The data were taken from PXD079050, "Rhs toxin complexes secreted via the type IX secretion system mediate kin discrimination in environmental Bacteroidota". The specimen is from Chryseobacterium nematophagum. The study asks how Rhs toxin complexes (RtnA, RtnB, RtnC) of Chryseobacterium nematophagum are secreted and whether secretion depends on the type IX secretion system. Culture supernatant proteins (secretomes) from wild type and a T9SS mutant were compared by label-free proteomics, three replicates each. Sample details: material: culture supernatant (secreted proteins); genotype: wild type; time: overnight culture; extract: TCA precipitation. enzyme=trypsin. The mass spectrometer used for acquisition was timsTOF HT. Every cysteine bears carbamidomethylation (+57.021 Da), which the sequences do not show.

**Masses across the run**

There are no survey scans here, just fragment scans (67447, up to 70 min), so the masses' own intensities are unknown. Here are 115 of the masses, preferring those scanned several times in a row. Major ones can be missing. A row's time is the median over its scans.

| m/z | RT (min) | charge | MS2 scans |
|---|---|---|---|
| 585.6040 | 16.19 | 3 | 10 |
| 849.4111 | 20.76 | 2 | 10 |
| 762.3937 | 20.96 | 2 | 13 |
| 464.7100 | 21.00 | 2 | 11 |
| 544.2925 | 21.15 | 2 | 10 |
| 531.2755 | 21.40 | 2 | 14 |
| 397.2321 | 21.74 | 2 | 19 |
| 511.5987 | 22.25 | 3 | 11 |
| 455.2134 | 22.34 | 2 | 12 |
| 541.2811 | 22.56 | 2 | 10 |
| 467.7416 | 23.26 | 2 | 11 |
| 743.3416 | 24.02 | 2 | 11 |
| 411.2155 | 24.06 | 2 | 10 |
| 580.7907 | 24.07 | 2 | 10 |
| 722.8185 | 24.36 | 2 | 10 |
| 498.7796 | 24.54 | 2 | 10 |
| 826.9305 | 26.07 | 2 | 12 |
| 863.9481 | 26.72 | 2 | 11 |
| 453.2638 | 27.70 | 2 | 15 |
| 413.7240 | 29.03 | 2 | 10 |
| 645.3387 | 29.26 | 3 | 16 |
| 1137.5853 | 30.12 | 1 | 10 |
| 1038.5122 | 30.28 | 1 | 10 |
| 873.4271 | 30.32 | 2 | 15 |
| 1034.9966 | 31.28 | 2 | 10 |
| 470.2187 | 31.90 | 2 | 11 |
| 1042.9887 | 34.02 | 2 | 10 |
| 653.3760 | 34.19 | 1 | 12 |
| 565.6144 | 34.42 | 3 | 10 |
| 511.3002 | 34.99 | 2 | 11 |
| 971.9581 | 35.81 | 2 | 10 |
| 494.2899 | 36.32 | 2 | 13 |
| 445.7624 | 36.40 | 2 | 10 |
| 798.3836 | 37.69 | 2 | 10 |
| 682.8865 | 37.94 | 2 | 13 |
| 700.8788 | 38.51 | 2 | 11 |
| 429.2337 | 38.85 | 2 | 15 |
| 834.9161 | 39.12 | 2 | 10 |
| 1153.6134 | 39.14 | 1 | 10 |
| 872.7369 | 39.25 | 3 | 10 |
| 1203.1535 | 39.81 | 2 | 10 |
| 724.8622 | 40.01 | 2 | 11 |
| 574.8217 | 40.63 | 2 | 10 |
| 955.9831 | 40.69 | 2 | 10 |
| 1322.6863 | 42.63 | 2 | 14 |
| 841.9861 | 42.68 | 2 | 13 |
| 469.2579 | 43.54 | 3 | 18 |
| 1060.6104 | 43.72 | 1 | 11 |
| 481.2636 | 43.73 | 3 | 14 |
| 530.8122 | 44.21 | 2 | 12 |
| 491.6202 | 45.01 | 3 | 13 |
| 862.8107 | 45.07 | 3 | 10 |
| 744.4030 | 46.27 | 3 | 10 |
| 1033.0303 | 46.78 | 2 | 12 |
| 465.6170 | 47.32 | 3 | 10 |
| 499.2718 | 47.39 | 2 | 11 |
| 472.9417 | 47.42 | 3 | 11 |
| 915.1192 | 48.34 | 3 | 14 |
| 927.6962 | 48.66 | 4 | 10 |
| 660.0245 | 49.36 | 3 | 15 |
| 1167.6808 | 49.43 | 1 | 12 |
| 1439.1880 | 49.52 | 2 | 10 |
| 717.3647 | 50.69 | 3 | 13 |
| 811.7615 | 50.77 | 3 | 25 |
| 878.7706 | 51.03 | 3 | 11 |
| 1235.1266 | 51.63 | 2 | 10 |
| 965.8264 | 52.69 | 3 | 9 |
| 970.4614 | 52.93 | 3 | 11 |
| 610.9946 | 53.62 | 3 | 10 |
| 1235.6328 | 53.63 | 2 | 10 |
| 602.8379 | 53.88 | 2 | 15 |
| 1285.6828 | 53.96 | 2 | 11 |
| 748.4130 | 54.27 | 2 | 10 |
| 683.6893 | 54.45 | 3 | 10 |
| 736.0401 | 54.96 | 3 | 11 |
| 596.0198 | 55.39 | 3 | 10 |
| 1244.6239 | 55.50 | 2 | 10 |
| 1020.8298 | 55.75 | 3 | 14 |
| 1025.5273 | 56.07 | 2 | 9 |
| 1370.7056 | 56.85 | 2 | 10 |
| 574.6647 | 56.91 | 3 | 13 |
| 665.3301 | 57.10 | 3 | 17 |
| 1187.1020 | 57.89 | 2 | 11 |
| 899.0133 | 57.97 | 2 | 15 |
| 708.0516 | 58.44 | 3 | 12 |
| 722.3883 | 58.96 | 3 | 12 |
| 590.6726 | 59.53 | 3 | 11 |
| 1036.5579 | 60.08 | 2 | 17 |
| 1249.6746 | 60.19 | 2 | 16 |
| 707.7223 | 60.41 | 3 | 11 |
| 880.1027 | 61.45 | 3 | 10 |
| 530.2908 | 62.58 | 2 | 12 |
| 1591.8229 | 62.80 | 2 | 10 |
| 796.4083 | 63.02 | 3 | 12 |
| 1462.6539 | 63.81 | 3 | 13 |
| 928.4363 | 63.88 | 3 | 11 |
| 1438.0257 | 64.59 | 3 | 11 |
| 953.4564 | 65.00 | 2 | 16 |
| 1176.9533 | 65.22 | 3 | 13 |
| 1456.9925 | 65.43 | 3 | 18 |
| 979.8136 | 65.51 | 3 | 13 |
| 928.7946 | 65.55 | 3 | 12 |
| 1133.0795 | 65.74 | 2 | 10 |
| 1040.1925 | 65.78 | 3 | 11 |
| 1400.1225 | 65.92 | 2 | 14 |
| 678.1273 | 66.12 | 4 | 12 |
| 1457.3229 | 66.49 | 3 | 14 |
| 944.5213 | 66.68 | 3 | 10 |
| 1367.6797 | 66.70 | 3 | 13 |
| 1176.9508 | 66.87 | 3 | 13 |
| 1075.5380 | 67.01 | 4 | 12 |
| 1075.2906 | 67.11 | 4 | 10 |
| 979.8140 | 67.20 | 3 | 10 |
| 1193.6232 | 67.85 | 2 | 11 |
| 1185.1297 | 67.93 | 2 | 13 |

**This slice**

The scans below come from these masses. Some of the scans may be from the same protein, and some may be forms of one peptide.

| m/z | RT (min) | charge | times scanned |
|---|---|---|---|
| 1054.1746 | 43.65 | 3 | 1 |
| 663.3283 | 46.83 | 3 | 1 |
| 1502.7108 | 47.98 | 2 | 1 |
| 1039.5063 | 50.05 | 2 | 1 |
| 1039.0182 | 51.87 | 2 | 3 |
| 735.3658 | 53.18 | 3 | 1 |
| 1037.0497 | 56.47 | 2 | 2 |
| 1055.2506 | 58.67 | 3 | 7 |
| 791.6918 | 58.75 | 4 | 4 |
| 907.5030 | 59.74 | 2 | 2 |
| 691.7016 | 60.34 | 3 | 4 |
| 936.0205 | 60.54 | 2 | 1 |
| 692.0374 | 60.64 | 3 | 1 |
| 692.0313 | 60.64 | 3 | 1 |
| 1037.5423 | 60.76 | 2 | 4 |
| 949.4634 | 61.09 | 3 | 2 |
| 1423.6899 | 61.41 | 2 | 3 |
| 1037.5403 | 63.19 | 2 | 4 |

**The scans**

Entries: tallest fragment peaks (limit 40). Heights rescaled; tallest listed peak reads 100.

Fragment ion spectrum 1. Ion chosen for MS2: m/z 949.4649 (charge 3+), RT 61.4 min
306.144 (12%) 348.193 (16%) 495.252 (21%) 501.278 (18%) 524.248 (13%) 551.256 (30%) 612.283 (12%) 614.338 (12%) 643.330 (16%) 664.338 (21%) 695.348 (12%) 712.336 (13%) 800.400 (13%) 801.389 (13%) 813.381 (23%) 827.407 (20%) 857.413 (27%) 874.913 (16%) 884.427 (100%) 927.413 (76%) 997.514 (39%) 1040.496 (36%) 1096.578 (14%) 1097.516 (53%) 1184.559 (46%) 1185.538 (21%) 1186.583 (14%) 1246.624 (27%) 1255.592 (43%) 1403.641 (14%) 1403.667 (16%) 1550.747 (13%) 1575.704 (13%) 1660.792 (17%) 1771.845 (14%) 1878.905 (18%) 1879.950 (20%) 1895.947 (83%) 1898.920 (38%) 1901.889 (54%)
Ion assignments:
551.256: y4
664.338: y5 +I
827.407: y6 +Y
884.427: y7 +G
997.514: y8 +I
1096.578: y9 +V
1771.845: y15
800.400: b8-H2O
801.389: b8-NH3
Interpretation: GNSYPLSVTVGNPDYDAVIGYIDFNR [90%]
Looks chimeric with: SLFFFASGINTTSYDAR/2 at m/z 948.96, with b3 348.193, y4 524.248, y8 927.413, y9 1040.496, y10 1097.516, y11 1184.559, y12 1255.592

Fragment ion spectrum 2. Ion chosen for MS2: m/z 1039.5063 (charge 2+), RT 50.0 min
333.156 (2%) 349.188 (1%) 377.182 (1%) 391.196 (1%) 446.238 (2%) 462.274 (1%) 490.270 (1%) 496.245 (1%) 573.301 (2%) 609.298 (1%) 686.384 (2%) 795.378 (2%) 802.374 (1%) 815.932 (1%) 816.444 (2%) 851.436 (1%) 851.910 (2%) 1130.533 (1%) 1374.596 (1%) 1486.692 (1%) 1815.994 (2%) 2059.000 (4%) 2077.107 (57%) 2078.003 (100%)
Ion assignments:
496.245: y4
1130.533: y9
1374.596: y11 +ED
377.182: b4
490.270: b5 +I
573.301: b6-H2O
686.384: b7-H2O
349.188: a4
462.274: a5
2078.003: p
Interpretation: GGYVITIEDYEKDVFN[Deamidated]SK [75%]

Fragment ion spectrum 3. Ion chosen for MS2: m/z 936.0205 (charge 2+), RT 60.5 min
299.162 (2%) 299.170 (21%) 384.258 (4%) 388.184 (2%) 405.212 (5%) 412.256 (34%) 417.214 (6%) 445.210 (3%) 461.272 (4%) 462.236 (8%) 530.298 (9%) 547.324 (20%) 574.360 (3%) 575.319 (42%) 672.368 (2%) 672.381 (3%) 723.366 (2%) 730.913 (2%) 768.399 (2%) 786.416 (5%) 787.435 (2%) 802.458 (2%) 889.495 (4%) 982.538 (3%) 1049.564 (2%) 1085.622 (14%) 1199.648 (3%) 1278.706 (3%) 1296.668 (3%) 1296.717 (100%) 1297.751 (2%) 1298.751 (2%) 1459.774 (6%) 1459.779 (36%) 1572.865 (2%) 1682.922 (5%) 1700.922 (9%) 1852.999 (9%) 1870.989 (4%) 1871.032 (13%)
Ion assignments:
461.272: y4
574.360: y5 +L
889.495: y8 +SDI
1085.622: y10 +PV
1296.717: y12 +PN
1459.779: y13 +Y
1572.865: y14 +I
1700.922: y15 +Q
299.170: b3 +GIQ
412.256: b4 +I
575.319: b5 +Y
672.368: b6 +P
786.416: b7 +N
982.538: b9 +PV
1278.706: y12-H2O
1682.922: y15-H2O
768.399: b7-H2O
384.258: a4
547.324: a5
1871.032: p
405.212: internal QIY
Interpretation: GIQIYPNPVSDILNVTK [99%]

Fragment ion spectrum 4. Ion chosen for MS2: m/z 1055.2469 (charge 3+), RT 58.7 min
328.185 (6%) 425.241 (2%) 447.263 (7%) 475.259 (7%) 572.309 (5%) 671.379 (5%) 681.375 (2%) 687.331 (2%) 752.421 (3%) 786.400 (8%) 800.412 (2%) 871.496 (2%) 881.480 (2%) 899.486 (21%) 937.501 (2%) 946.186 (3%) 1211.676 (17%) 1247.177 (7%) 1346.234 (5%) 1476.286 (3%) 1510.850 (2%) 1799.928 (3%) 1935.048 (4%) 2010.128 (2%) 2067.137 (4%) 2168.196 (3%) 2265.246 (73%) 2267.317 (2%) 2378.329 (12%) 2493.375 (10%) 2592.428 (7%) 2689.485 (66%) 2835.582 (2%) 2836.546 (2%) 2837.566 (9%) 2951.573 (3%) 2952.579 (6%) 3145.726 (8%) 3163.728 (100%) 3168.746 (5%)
Ion assignments:
1211.676: y11
1510.850: y14 +VTV
2010.128: y19
2067.137: y20 +G
2168.196: y21 +T
2265.246: y22 +P
2378.329: y23 +L
2493.375: y24 +D
1247.177: y24++
2592.428: y25 +V
2689.485: y26 +P
2836.546: y27 +F
946.186: y27+++
2951.573: y28 +D
1476.286: y28++
328.185: b3 +VLD
475.259: b4 +F
572.309: b5 +P
671.379: b6 +V
786.400: b7 +D
899.486: b8 +L
881.480: b8-H2O
1935.048: b19-H2O
447.263: a4
871.496: a8
3163.728: p
425.241: internal PVDL
2952.579: y28 M+1
Interpretation: VLDFPVDLPTGPITSTVTVPSTAVENKPLR [90%]

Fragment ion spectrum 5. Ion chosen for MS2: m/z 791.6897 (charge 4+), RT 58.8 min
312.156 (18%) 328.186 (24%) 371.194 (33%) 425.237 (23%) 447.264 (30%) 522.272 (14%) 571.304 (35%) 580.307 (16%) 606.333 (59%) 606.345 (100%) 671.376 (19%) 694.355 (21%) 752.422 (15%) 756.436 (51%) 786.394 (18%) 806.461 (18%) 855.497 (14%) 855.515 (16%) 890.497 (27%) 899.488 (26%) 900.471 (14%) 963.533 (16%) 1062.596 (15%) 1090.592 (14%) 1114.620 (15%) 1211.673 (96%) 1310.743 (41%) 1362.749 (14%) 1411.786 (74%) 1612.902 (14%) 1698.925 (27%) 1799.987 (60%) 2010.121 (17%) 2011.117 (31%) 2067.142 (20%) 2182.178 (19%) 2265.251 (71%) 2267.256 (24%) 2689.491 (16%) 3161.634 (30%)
Same neutral mass as scan 4, in a different charge state and at about the same time. Recurring here: scan 4's b3, b6, b8, y11, y19, y20, y22 and y26.
Ion assignments:
756.436: y6
855.497: y7 +V
1114.620: y10 +STA
1211.673: y11 +P
606.345: y11++
1310.743: y12 +V
1411.786: y13 +T
806.461: y15++ +TV
1698.925: y16 +S
1799.987: y17 +T
2010.121: y19 +PI
2067.142: y20 +G
2265.251: y22 +PT
2689.491: y26
328.186: b3 +VLD
671.376: b6 +FPV
899.488: b8 +DL
312.156: internal PVD
425.237: internal PVDL
2011.117: y19 M+1
Interpretation: VLDFPVDLPTGPITSTVTVPSTAVENKPLR [99%]
Looks chimeric with: VFFQVGLVNEYLR/2 at m/z 792.44, with b4 522.272, y4 580.307, y5 694.355, y9 1062.596

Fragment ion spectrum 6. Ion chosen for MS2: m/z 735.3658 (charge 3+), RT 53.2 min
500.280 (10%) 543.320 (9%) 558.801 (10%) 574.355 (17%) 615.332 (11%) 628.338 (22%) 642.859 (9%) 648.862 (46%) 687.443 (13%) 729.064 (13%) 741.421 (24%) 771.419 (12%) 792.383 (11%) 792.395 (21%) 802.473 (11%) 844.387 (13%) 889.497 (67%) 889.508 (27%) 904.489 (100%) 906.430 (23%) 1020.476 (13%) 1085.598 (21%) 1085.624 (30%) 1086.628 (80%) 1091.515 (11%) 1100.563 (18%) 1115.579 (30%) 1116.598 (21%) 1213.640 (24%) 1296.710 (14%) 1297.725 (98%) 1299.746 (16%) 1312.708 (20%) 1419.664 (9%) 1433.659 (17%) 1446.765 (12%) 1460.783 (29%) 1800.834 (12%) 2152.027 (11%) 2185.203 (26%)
Ion assignments:
792.383: y7
906.430: y8 +N
1020.476: y9 +N
1091.515: y10 +A
1433.659: y13 +LDN
615.332: b6
771.419: b8 +GV
844.387: y16-NH3++
1800.834: y17-NH3
Interpretation: LSSVLDGVLDNANNGWESVSK [90%]

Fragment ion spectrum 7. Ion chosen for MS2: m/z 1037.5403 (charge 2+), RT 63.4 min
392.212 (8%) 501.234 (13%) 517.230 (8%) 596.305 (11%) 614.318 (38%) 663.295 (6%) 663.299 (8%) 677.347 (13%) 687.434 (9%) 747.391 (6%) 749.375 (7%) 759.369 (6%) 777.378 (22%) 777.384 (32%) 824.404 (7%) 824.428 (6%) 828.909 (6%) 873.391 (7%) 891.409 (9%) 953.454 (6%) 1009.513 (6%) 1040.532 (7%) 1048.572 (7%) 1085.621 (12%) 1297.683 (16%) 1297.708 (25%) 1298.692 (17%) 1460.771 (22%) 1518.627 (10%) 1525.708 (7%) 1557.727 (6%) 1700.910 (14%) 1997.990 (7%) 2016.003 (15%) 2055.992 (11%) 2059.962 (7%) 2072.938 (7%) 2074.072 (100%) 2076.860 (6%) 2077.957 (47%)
Ion assignments:
687.434: y6
1085.621: y10
1297.708: y12 +PN[Deamidated]
1460.771: y13 +Y
501.234: b5
614.318: b6 +I
777.378: b7 +Y
596.305: b6-H2O
759.369: b7-H2O
2074.072: p
Interpretation: NSGIQ[Deamidated]IYPN[Deamidated]PVSDILNVTK [45%] or N[Deamidated]SGIQIYPN[Deamidated]PVSDILNVTK [40%]

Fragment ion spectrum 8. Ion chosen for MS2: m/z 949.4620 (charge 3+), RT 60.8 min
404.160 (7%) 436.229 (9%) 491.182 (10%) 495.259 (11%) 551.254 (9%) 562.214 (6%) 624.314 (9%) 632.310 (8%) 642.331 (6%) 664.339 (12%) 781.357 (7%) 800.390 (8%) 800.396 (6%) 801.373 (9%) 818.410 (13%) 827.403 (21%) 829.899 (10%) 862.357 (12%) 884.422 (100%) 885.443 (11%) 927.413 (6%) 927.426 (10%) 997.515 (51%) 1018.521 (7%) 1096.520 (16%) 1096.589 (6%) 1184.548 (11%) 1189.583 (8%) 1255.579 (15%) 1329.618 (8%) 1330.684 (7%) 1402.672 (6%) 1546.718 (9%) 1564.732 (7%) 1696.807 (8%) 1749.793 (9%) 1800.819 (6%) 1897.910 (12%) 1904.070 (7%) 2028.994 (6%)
Same precursor as scan 1. The peaks in common include that scan's y4, y5, y6, y7, y8 and y9.
Ion assignments:
436.229: y3 +FNR
551.254: y4 +D
664.339: y5 +I
827.403: y6 +Y
884.422: y7 +G
997.515: y8 +I
1096.589: y9 +V
2028.994: y18
632.310: b6
818.410: b8 +SV
1018.521: b10 +TV
1189.583: b12 +GN
1564.732: b15 +PDY
1329.618: y24-NH3++
404.160: b4-H2O
800.396: b8-H2O
801.373: b8-NH3
1546.718: b15-H2O
491.182: internal PDYD
562.214: internal PDYDA
Interpretation: GNSYPLSVTVGNPDYDAVIGYIDFNR [90%]
Looks chimeric with: SLFFFASGINTTSYDAR/2 at m/z 948.96, with b4 495.259, b5 642.331, y8 927.413, y11 1184.548, y15 1696.807

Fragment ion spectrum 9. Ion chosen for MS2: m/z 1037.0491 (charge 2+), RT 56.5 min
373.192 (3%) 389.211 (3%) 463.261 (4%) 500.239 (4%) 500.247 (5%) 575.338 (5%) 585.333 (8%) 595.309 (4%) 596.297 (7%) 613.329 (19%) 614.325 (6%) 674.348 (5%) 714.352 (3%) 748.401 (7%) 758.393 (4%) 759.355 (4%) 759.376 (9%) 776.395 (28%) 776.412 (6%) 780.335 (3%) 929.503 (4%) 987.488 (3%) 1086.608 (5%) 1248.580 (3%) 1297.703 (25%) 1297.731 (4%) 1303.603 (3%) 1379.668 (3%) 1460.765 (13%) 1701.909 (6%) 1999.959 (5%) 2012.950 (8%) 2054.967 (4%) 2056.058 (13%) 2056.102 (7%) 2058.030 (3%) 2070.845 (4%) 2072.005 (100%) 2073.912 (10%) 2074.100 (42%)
Ion assignments:
575.338: y5
1086.608: y10
1297.703: y12 +PN
1460.765: y13 +Y
1701.909: y15 +QI
500.247: b5
613.329: b6 +I
776.395: b7 +Y
987.488: b9 +PN
759.376: b7-NH3
585.333: a6
748.401: a7
Interpretation: NSGIQIYPNPVSDILN[Deamidated]VTK [85%]

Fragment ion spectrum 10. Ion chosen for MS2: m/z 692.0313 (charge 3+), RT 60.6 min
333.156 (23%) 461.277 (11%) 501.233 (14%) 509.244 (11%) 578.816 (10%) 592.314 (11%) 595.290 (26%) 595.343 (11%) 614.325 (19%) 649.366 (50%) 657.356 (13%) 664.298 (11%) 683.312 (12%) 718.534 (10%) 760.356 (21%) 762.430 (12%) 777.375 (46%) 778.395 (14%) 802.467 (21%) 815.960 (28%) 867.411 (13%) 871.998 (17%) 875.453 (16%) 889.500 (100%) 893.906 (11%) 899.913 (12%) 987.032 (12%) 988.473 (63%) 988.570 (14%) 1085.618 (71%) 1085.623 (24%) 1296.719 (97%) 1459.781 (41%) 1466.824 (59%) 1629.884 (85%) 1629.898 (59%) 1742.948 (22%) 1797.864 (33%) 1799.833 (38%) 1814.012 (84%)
Ion assignments:
461.277: y4
802.467: y7 +DIL
889.500: y8 +S
988.570: y9 +V
1085.618: y10 +P
1296.719: y12 +PN
1459.781: y13 +Y
1814.012: y16 +IQI
501.233: b5
614.325: b6 +I
777.375: b7 +Y
988.473: b9 +PN
760.356: b7-NH3
Interpretation: N[Deamidated]SGIQIYPNPVSDILNVTK isolated at M+1 [85%]

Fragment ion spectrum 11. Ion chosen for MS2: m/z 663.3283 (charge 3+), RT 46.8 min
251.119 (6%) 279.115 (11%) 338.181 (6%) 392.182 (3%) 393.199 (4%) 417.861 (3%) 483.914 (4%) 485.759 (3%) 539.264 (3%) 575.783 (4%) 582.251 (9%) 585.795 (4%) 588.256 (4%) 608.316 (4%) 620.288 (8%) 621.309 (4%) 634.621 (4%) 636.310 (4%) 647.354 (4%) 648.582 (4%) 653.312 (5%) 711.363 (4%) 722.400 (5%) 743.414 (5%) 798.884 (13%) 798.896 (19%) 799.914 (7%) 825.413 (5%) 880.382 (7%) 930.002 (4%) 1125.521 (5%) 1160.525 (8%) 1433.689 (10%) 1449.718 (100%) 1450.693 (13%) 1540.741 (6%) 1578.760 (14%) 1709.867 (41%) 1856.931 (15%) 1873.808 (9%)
Ion assignments:
711.363: y6
825.413: y7 +N
1125.521: y9 +HY
620.288: y10++ +N
1449.718: y12 +PL
798.896: y13++ +F
1709.867: y14 +L
1856.931: y15 +F
279.115: b2 +MF
539.264: b4 +LF
636.310: b5 +P
1578.760: y13-H2O
251.119: a2
Interpretation: MFLFPLNHYNFSSDKK [99%]

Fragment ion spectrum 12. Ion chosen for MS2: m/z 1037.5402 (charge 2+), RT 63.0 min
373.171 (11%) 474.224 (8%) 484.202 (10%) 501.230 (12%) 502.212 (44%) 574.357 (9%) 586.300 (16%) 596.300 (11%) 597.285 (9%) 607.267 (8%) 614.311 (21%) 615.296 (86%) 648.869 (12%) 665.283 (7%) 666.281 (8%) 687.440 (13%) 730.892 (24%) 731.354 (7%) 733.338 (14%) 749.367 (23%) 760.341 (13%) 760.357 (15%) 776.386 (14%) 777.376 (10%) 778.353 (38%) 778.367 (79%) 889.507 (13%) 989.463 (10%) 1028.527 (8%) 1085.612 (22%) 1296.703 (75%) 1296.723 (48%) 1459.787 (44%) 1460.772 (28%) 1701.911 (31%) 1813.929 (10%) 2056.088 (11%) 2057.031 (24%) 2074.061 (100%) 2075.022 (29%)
Relative to scan 3, the neutral mass is about 203.04 Da heavier. Shared peaks include scan 3's y5, y8, y10, y12 and y13. Shifted by that mass: that scan's b3 to 502.212 (b5 here), b4 to 615.296 (b6 here), b5 to 778.367 (b7 here), b7 to 989.463 (b9 here).
Ion assignments:
574.357: y5
687.440: y6 +I
889.507: y8 +SD
1085.612: y10 +PV
1296.723: y12 +PN
648.869: y12++
1459.787: y13 +Y
1701.911: y15 +Q[Deamidated]I
373.171: b4
502.212: b5 +Q[Deamidated]
615.296: b6 +I
778.367: b7 +Y
989.463: b9 +PN
484.202: b5-H2O
597.285: b6-H2O
760.357: b7-H2O
474.224: a5
1028.527: p-H2O++
Interpretation: N[Deamidated]SGIQ[Deamidated]IYPNPVSDILNVTK [90%]

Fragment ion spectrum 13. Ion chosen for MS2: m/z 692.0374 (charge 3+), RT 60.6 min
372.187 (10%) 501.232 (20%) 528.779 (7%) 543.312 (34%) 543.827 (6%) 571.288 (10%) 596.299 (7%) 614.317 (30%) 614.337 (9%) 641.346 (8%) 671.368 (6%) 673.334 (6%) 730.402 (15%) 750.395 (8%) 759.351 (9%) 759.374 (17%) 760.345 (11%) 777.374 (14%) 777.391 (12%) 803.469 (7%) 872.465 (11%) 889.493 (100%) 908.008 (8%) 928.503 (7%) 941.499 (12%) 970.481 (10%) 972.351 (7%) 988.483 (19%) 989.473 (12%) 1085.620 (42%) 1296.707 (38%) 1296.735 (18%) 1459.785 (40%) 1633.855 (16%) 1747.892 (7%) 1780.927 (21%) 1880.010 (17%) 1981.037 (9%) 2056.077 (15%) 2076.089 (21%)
Ion assignments:
889.493: y8
1085.620: y10 +PV
543.312: y10++
1296.707: y12 +PN
1459.785: y13 +Y
730.402: y13++
908.008: y16++ +IQ[Deamidated]I
372.187: b4
501.232: b5 +Q[Deamidated]
614.317: b6 +I
777.374: b7 +Y
988.483: b9 +PN
872.465: y8-NH3
596.299: b6-H2O
759.374: b7-H2O
760.345: b7-NH3
970.481: b9-H2O
Interpretation: NSGIQ[Deamidated]IYPNPVSDILNVTK isolated at M+1 [90%]

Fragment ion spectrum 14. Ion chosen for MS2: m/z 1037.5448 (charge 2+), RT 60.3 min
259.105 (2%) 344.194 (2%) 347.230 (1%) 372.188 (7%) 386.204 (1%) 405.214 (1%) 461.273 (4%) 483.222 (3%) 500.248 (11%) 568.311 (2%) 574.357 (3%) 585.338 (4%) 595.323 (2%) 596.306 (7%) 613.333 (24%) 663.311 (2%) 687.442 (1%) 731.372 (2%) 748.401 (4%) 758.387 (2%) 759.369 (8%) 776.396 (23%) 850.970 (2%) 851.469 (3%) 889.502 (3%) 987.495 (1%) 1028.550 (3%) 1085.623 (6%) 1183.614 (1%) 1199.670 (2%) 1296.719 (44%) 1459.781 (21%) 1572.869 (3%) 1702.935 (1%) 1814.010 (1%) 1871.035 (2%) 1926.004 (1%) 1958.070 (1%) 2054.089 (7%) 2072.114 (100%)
Ion assignments:
347.230: y3 +VTK
461.273: y4 +N
574.357: y5 +L
687.442: y6 +I
889.502: y8 +SD
1085.623: y10 +PV
1199.670: y11 +N
1296.719: y12 +P
1459.781: y13 +Y
1572.869: y14 +I
850.970: y15++ +Q
1814.010: y16 +I
1871.035: y17 +G
1958.070: y18 +S
483.222: b5-H2O
596.306: b6-H2O
759.369: b7-H2O
386.204: internal SGIQ
405.214: internal QIY
851.469: y15++ M+1
Interpretation: N[Deamidated]SGIQIYPNPVSDILNVTK isolated at M+1 [45%] or NSGIQ[Deamidated]IYPNPVSDILNVTK isolated at M+1 [45%]

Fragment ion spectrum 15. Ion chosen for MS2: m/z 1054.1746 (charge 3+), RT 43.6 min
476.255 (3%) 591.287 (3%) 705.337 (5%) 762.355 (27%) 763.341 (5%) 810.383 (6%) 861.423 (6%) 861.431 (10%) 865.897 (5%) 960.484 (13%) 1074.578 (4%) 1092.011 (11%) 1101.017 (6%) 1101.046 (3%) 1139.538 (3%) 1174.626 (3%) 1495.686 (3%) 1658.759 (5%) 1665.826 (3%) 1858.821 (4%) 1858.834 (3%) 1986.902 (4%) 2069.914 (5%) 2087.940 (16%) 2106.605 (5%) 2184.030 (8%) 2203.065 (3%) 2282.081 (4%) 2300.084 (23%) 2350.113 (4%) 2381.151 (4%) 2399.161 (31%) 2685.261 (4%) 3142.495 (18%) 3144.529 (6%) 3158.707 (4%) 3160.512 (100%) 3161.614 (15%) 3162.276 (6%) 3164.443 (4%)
Ion assignments:
476.255: y4
591.287: y5 +D
705.337: y6 +N
762.355: y7 +G
861.423: y8 +V
960.484: y9 +V
1174.626: y11 +TI
1665.826: y15
810.383: b7
1495.686: b13
1658.759: b14 +Y
1858.834: b16 +AE
1986.902: b17 +Q
2087.940: b18 +T
1101.017: b19++ +I
2300.084: b20 +V
2399.161: b21 +V
2685.261: b24 +GND
2069.914: b18-H2O
2184.030: b19-NH3
1092.011: b19-H2O++
2282.081: b20-H2O
2381.151: b21-H2O
3160.512: p
Interpretation: RDNNPNVAQQETQYAEQTIVVGNDGPFR [90%]

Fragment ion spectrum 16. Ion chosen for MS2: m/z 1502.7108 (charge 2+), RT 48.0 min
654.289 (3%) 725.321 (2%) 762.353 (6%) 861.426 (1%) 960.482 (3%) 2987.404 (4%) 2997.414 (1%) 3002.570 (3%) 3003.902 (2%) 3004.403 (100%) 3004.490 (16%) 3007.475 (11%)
Relative to scan 15, the neutral mass is about 156.09 Da lighter. Shared peaks include scan 15's y7, y8 and y9. Shifted by that mass: scan 15's b7 to 654.289 (b6 here).
Ion assignments:
762.353: y7
861.426: y8 +V
960.482: y9 +V
654.289: b6
725.321: b7 +A
3004.403: p
Interpretation: DNNPNVAQQETQYAEQTIVVGNDGPFR [60%]

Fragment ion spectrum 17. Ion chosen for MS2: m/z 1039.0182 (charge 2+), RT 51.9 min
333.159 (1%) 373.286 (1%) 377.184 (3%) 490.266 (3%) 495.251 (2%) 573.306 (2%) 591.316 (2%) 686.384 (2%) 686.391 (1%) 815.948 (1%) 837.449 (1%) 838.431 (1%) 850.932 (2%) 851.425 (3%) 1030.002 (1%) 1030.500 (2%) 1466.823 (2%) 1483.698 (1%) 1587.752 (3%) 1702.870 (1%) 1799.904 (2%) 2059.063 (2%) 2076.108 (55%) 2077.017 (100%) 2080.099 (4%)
Ion assignments:
495.251: y4
837.449: y7 +KDV
1587.752: y13
850.932: y14++ +I
1799.904: y15 +V
377.184: b4
490.266: b5 +I
591.316: b6 +T
1483.698: b13
573.306: b6-H2O
686.384: b7-H2O
1030.002: p-H2O++
1030.500: p-NH3++
2077.017: p
Interpretation: GGYVITIEDYEKDVFNSK [90%]

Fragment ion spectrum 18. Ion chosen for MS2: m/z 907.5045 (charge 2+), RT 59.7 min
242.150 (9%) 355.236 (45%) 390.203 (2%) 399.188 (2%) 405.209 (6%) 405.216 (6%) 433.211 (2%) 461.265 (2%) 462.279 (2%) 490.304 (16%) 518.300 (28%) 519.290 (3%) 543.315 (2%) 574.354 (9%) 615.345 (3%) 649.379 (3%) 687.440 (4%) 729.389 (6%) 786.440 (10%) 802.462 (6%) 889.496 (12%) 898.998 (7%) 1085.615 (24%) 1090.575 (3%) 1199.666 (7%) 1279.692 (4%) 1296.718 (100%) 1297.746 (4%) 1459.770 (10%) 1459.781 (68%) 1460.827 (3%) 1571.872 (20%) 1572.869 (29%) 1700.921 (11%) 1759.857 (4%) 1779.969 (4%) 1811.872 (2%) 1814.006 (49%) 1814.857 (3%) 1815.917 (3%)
Relative to scan 3, this peptide measures about 57.03 Da lighter. Shared peaks include scan 3's y4, y5, y8, y10, y12, y13, y14 and y15. Shifted by that mass: scan 3's b5 to 518.300 (b4 here), b6 to 615.345 (b5 here), b7 to 729.389 (b6 here).
Ion assignments:
461.265: y4
574.354: y5 +L
687.440: y6 +I
802.462: y7 +D
889.496: y8 +S
1085.615: y10 +PV
543.315: y10++
1199.666: y11 +N
1296.718: y12 +P
1459.781: y13 +Y
1572.869: y14 +I
1700.921: y15 +Q
242.150: b2 +IQ
355.236: b3 +I
518.300: b4 +Y
615.345: b5 +P
729.389: b6 +N
1279.692: y12-NH3
490.304: a4
898.998: p-NH3++
1814.006: p
399.188: internal PVSD
405.216: internal QIY
Interpretation: IQIYPNPVSDILNVTK [99%]

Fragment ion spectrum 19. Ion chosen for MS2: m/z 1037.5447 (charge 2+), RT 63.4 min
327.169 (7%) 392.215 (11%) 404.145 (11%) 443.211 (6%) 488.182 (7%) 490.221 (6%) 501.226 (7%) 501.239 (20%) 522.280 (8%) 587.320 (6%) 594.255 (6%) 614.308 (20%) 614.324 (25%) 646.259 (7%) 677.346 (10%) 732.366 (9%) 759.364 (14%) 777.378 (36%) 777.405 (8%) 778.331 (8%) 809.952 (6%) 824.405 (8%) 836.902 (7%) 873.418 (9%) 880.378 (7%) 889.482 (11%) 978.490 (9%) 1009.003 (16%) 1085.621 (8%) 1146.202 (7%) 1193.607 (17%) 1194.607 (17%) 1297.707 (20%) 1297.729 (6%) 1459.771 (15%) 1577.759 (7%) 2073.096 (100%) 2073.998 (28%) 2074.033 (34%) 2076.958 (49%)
Ion assignments:
889.482: y8
1085.621: y10 +PV
1459.771: y13 +YPN
501.226: b5
614.308: b6 +I
777.378: b7 +Y
759.364: b7-H2O
Interpretation: NSGIQ[Deamidated]IYPNPVSDILNVTK isolated at M+1 [45%] or N[Deamidated]SGIQIYPN[Deamidated]PVSDILNVTK [20%] or NSGIQ[Deamidated]IYPN[Deamidated]PVSDILNVTK [15%]

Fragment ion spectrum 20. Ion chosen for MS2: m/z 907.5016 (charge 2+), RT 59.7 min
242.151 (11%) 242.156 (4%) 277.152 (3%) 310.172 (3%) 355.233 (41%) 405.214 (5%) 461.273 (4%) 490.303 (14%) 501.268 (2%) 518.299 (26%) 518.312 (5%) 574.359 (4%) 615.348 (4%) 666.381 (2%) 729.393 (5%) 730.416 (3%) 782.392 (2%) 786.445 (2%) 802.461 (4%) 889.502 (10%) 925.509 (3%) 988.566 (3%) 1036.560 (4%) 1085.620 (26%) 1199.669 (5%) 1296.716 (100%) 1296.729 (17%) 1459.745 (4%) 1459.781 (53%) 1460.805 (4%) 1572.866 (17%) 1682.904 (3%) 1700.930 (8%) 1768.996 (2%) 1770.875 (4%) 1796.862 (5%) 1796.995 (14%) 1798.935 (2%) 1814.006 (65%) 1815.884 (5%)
Same precursor as scan 18 and at about the same time. The peaks in common include scan 18's y7, y8, y10, y11, y12, y13, y14 and y15.
Ion assignments:
461.273: y4
574.359: y5 +L
802.461: y7 +DI
889.502: y8 +S
988.566: y9 +V
1085.620: y10 +P
1199.669: y11 +N
1296.716: y12 +P
1459.781: y13 +Y
1572.866: y14 +I
1700.930: y15 +Q
242.151: b2 +IQ
355.233: b3 +I
518.299: b4 +Y
615.348: b5 +P
729.393: b6 +N
925.509: b8 +PV
1682.904: y15-H2O
501.268: b4-NH3
490.303: a4
1814.006: p
405.214: internal QIY
Interpretation: IQIYPNPVSDILNVTK [99%]

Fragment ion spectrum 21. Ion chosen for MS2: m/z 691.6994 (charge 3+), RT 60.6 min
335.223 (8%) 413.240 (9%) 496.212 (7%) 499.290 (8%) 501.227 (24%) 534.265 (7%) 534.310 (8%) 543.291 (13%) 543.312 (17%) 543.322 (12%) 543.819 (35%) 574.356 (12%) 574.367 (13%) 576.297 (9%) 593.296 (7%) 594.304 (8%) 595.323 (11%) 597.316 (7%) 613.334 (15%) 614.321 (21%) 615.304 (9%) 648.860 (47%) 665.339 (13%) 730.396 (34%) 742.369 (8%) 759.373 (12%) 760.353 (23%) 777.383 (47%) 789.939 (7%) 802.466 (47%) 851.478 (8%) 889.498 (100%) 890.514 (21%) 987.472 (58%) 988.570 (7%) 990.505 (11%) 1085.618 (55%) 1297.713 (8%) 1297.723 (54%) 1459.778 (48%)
Ion assignments:
574.356: y5
802.466: y7 +DI
889.498: y8 +S
988.570: y9 +V
1085.618: y10 +P
543.312: y10++
648.860: y12++ +PN
1459.778: y13 +Y
730.396: y13++
501.227: b5
614.321: b6 +I
777.383: b7 +Y
335.223: y6-H2O++
534.310: y10-H2O++
759.373: b7-H2O
760.353: b7-NH3
413.240: internal GIQ[Deamidated]I
Interpretation: NSGIQ[Deamidated]IYPNPVSDILNVTK [45%] or N[Deamidated]SGIQIYPNPVSDILNVTK [40%]

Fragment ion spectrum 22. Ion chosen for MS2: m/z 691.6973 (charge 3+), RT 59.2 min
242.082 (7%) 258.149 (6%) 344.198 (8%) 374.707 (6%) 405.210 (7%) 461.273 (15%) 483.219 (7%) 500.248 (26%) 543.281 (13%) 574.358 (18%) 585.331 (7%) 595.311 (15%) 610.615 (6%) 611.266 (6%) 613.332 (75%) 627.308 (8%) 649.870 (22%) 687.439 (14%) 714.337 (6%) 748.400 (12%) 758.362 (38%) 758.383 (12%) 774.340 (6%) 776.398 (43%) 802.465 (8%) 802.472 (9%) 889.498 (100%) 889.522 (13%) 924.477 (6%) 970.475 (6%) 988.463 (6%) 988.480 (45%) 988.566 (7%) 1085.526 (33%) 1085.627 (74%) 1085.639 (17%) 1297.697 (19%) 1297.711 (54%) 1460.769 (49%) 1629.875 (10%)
The same neutral mass as scan 9, at another charge, but 3 min later. A modification may sit on another residue here, which would move the fragments between the two sites. Recurring here: that scan's b5, b6, b7, y12 and y13.
Ion assignments:
461.273: y4
574.358: y5 +L
687.439: y6 +I
802.465: y7 +D
889.498: y8 +S
988.566: y9 +V
1085.627: y10 +P
1297.697: y12 +PN[Deamidated]
1460.769: y13 +Y
500.248: b5
613.332: b6 +I
776.398: b7 +Y
988.480: b9 +PN[Deamidated]
1085.526: b10 +P
242.082: b3-NH3
483.219: b5-NH3
595.311: b6-H2O
758.383: b7-H2O
970.475: b9-H2O
748.400: a7
611.266: internal PN[Deamidated]PVSD
Interpretation: NSGIQIYPN[Deamidated]PVSDILNVTK [98%]

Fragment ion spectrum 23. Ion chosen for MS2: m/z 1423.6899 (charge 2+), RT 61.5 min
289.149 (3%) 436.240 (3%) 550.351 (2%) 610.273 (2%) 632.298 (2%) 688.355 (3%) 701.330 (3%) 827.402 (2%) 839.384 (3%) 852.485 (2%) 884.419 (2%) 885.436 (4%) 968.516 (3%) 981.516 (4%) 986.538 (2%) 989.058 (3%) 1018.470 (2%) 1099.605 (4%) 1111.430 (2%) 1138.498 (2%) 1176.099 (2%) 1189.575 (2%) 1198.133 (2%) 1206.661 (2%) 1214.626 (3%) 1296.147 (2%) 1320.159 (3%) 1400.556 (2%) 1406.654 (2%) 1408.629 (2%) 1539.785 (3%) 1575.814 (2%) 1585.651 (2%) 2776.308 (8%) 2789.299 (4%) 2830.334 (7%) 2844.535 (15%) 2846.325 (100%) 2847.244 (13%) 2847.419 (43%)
Same neutral mass as scan 8, in a different charge state. The peaks in common include scan 8's b6, b12, y6 and y7.
Ion assignments:
827.402: y6
884.419: y7 +G
2789.299: y25
632.298: b6
1189.575: b12
2846.325: p
Interpretation: GNSYPLSVTVGNPDYDAVIGYIDFNR [60%]

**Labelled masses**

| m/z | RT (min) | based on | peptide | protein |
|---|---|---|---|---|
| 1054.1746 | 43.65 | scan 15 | RDNNPNVAQQETQYAEQTIVVGNDGPFR | T9SS C-terminal target domain-containing protein (A0A3M7L9E5) |
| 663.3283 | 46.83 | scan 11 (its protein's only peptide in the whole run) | MFLFPLNHYNFSSDKK | Uncharacterized protein (A0A3M7L5R2) (rests on one peptide) |
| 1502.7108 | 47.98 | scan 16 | DNNPNVAQQETQYAEQTIVVGNDGPFR (uncertain) | T9SS C-terminal target domain-containing protein (A0A3M7L9E5), if the peptide is right |
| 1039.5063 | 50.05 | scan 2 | GGYVITIEDYEKDVFN[Deamidated]SK (uncertain) | T9SS C-terminal target domain-containing protein (A0A3M7L9E5), if the peptide is right |
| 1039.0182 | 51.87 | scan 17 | GGYVITIEDYEKDVFNSK | T9SS C-terminal target domain-containing protein (A0A3M7L9E5) |
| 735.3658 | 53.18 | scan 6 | LSSVLDGVLDNANNGWESVSK | T9SS C-terminal target domain-containing protein (A0A3M7L9E5) |
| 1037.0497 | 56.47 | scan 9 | NSGIQIYPNPVSDILN[Deamidated]VTK | T9SS C-terminal target domain-containing protein (A0A3M7L9E5) |
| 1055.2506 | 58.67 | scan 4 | VLDFPVDLPTGPITSTVTVPSTAVENKPLR | T9SS C-terminal target domain-containing protein (A0A3M7L9E5) |
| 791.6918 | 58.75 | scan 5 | VLDFPVDLPTGPITSTVTVPSTAVENKPLR | T9SS C-terminal target domain-containing protein (A0A3M7L9E5) |
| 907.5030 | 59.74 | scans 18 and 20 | IQIYPNPVSDILNVTK | T9SS C-terminal target domain-containing protein (A0A3M7L9E5) |
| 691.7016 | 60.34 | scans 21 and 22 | NSGIQIYPN[Deamidated]PVSDILNVTK | T9SS C-terminal target domain-containing protein (A0A3M7L9E5) |
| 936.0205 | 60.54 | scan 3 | GIQIYPNPVSDILNVTK | T9SS C-terminal target domain-containing protein (A0A3M7L9E5) |
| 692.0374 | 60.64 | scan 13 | NSGIQ[Deamidated]IYPNPVSDILNVTK isolated at M+1 | T9SS C-terminal target domain-containing protein (A0A3M7L9E5) |
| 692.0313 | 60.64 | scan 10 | N[Deamidated]SGIQIYPNPVSDILNVTK isolated at M+1 | T9SS C-terminal target domain-containing protein (A0A3M7L9E5) |
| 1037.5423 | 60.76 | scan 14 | N[Deamidated]SGIQIYPNPVSDILNVTK isolated at M+1 (uncertain) | T9SS C-terminal target domain-containing protein (A0A3M7L9E5) |
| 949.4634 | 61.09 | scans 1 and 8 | GNSYPLSVTVGNPDYDAVIGYIDFNR | T9SS C-terminal target domain-containing protein (A0A3M7L9E5) |
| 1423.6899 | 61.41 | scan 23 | GNSYPLSVTVGNPDYDAVIGYIDFNR (uncertain) | T9SS C-terminal target domain-containing protein (A0A3M7L9E5), if the peptide is right |
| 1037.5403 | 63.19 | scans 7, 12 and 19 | N[Deamidated]SGIQ[Deamidated]IYPNPVSDILNVTK | T9SS C-terminal target domain-containing protein (A0A3M7L9E5) |

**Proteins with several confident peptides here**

- Scans 1, 3, 4, 5, 6, 7, 8, 9, 10, 12, 13, 14, 15, 17, 18, 20, 21 and 22: 8 peptides of T9SS C-terminal target domain-containing protein (D1632_17445, A0A3M7L9E5). These scans cover residues 507-527, 539-566, 803-828, 838-867, 916-934 and 969-986 of its 990 residues. Scans 2, 16, 19 and 23 may belong here too.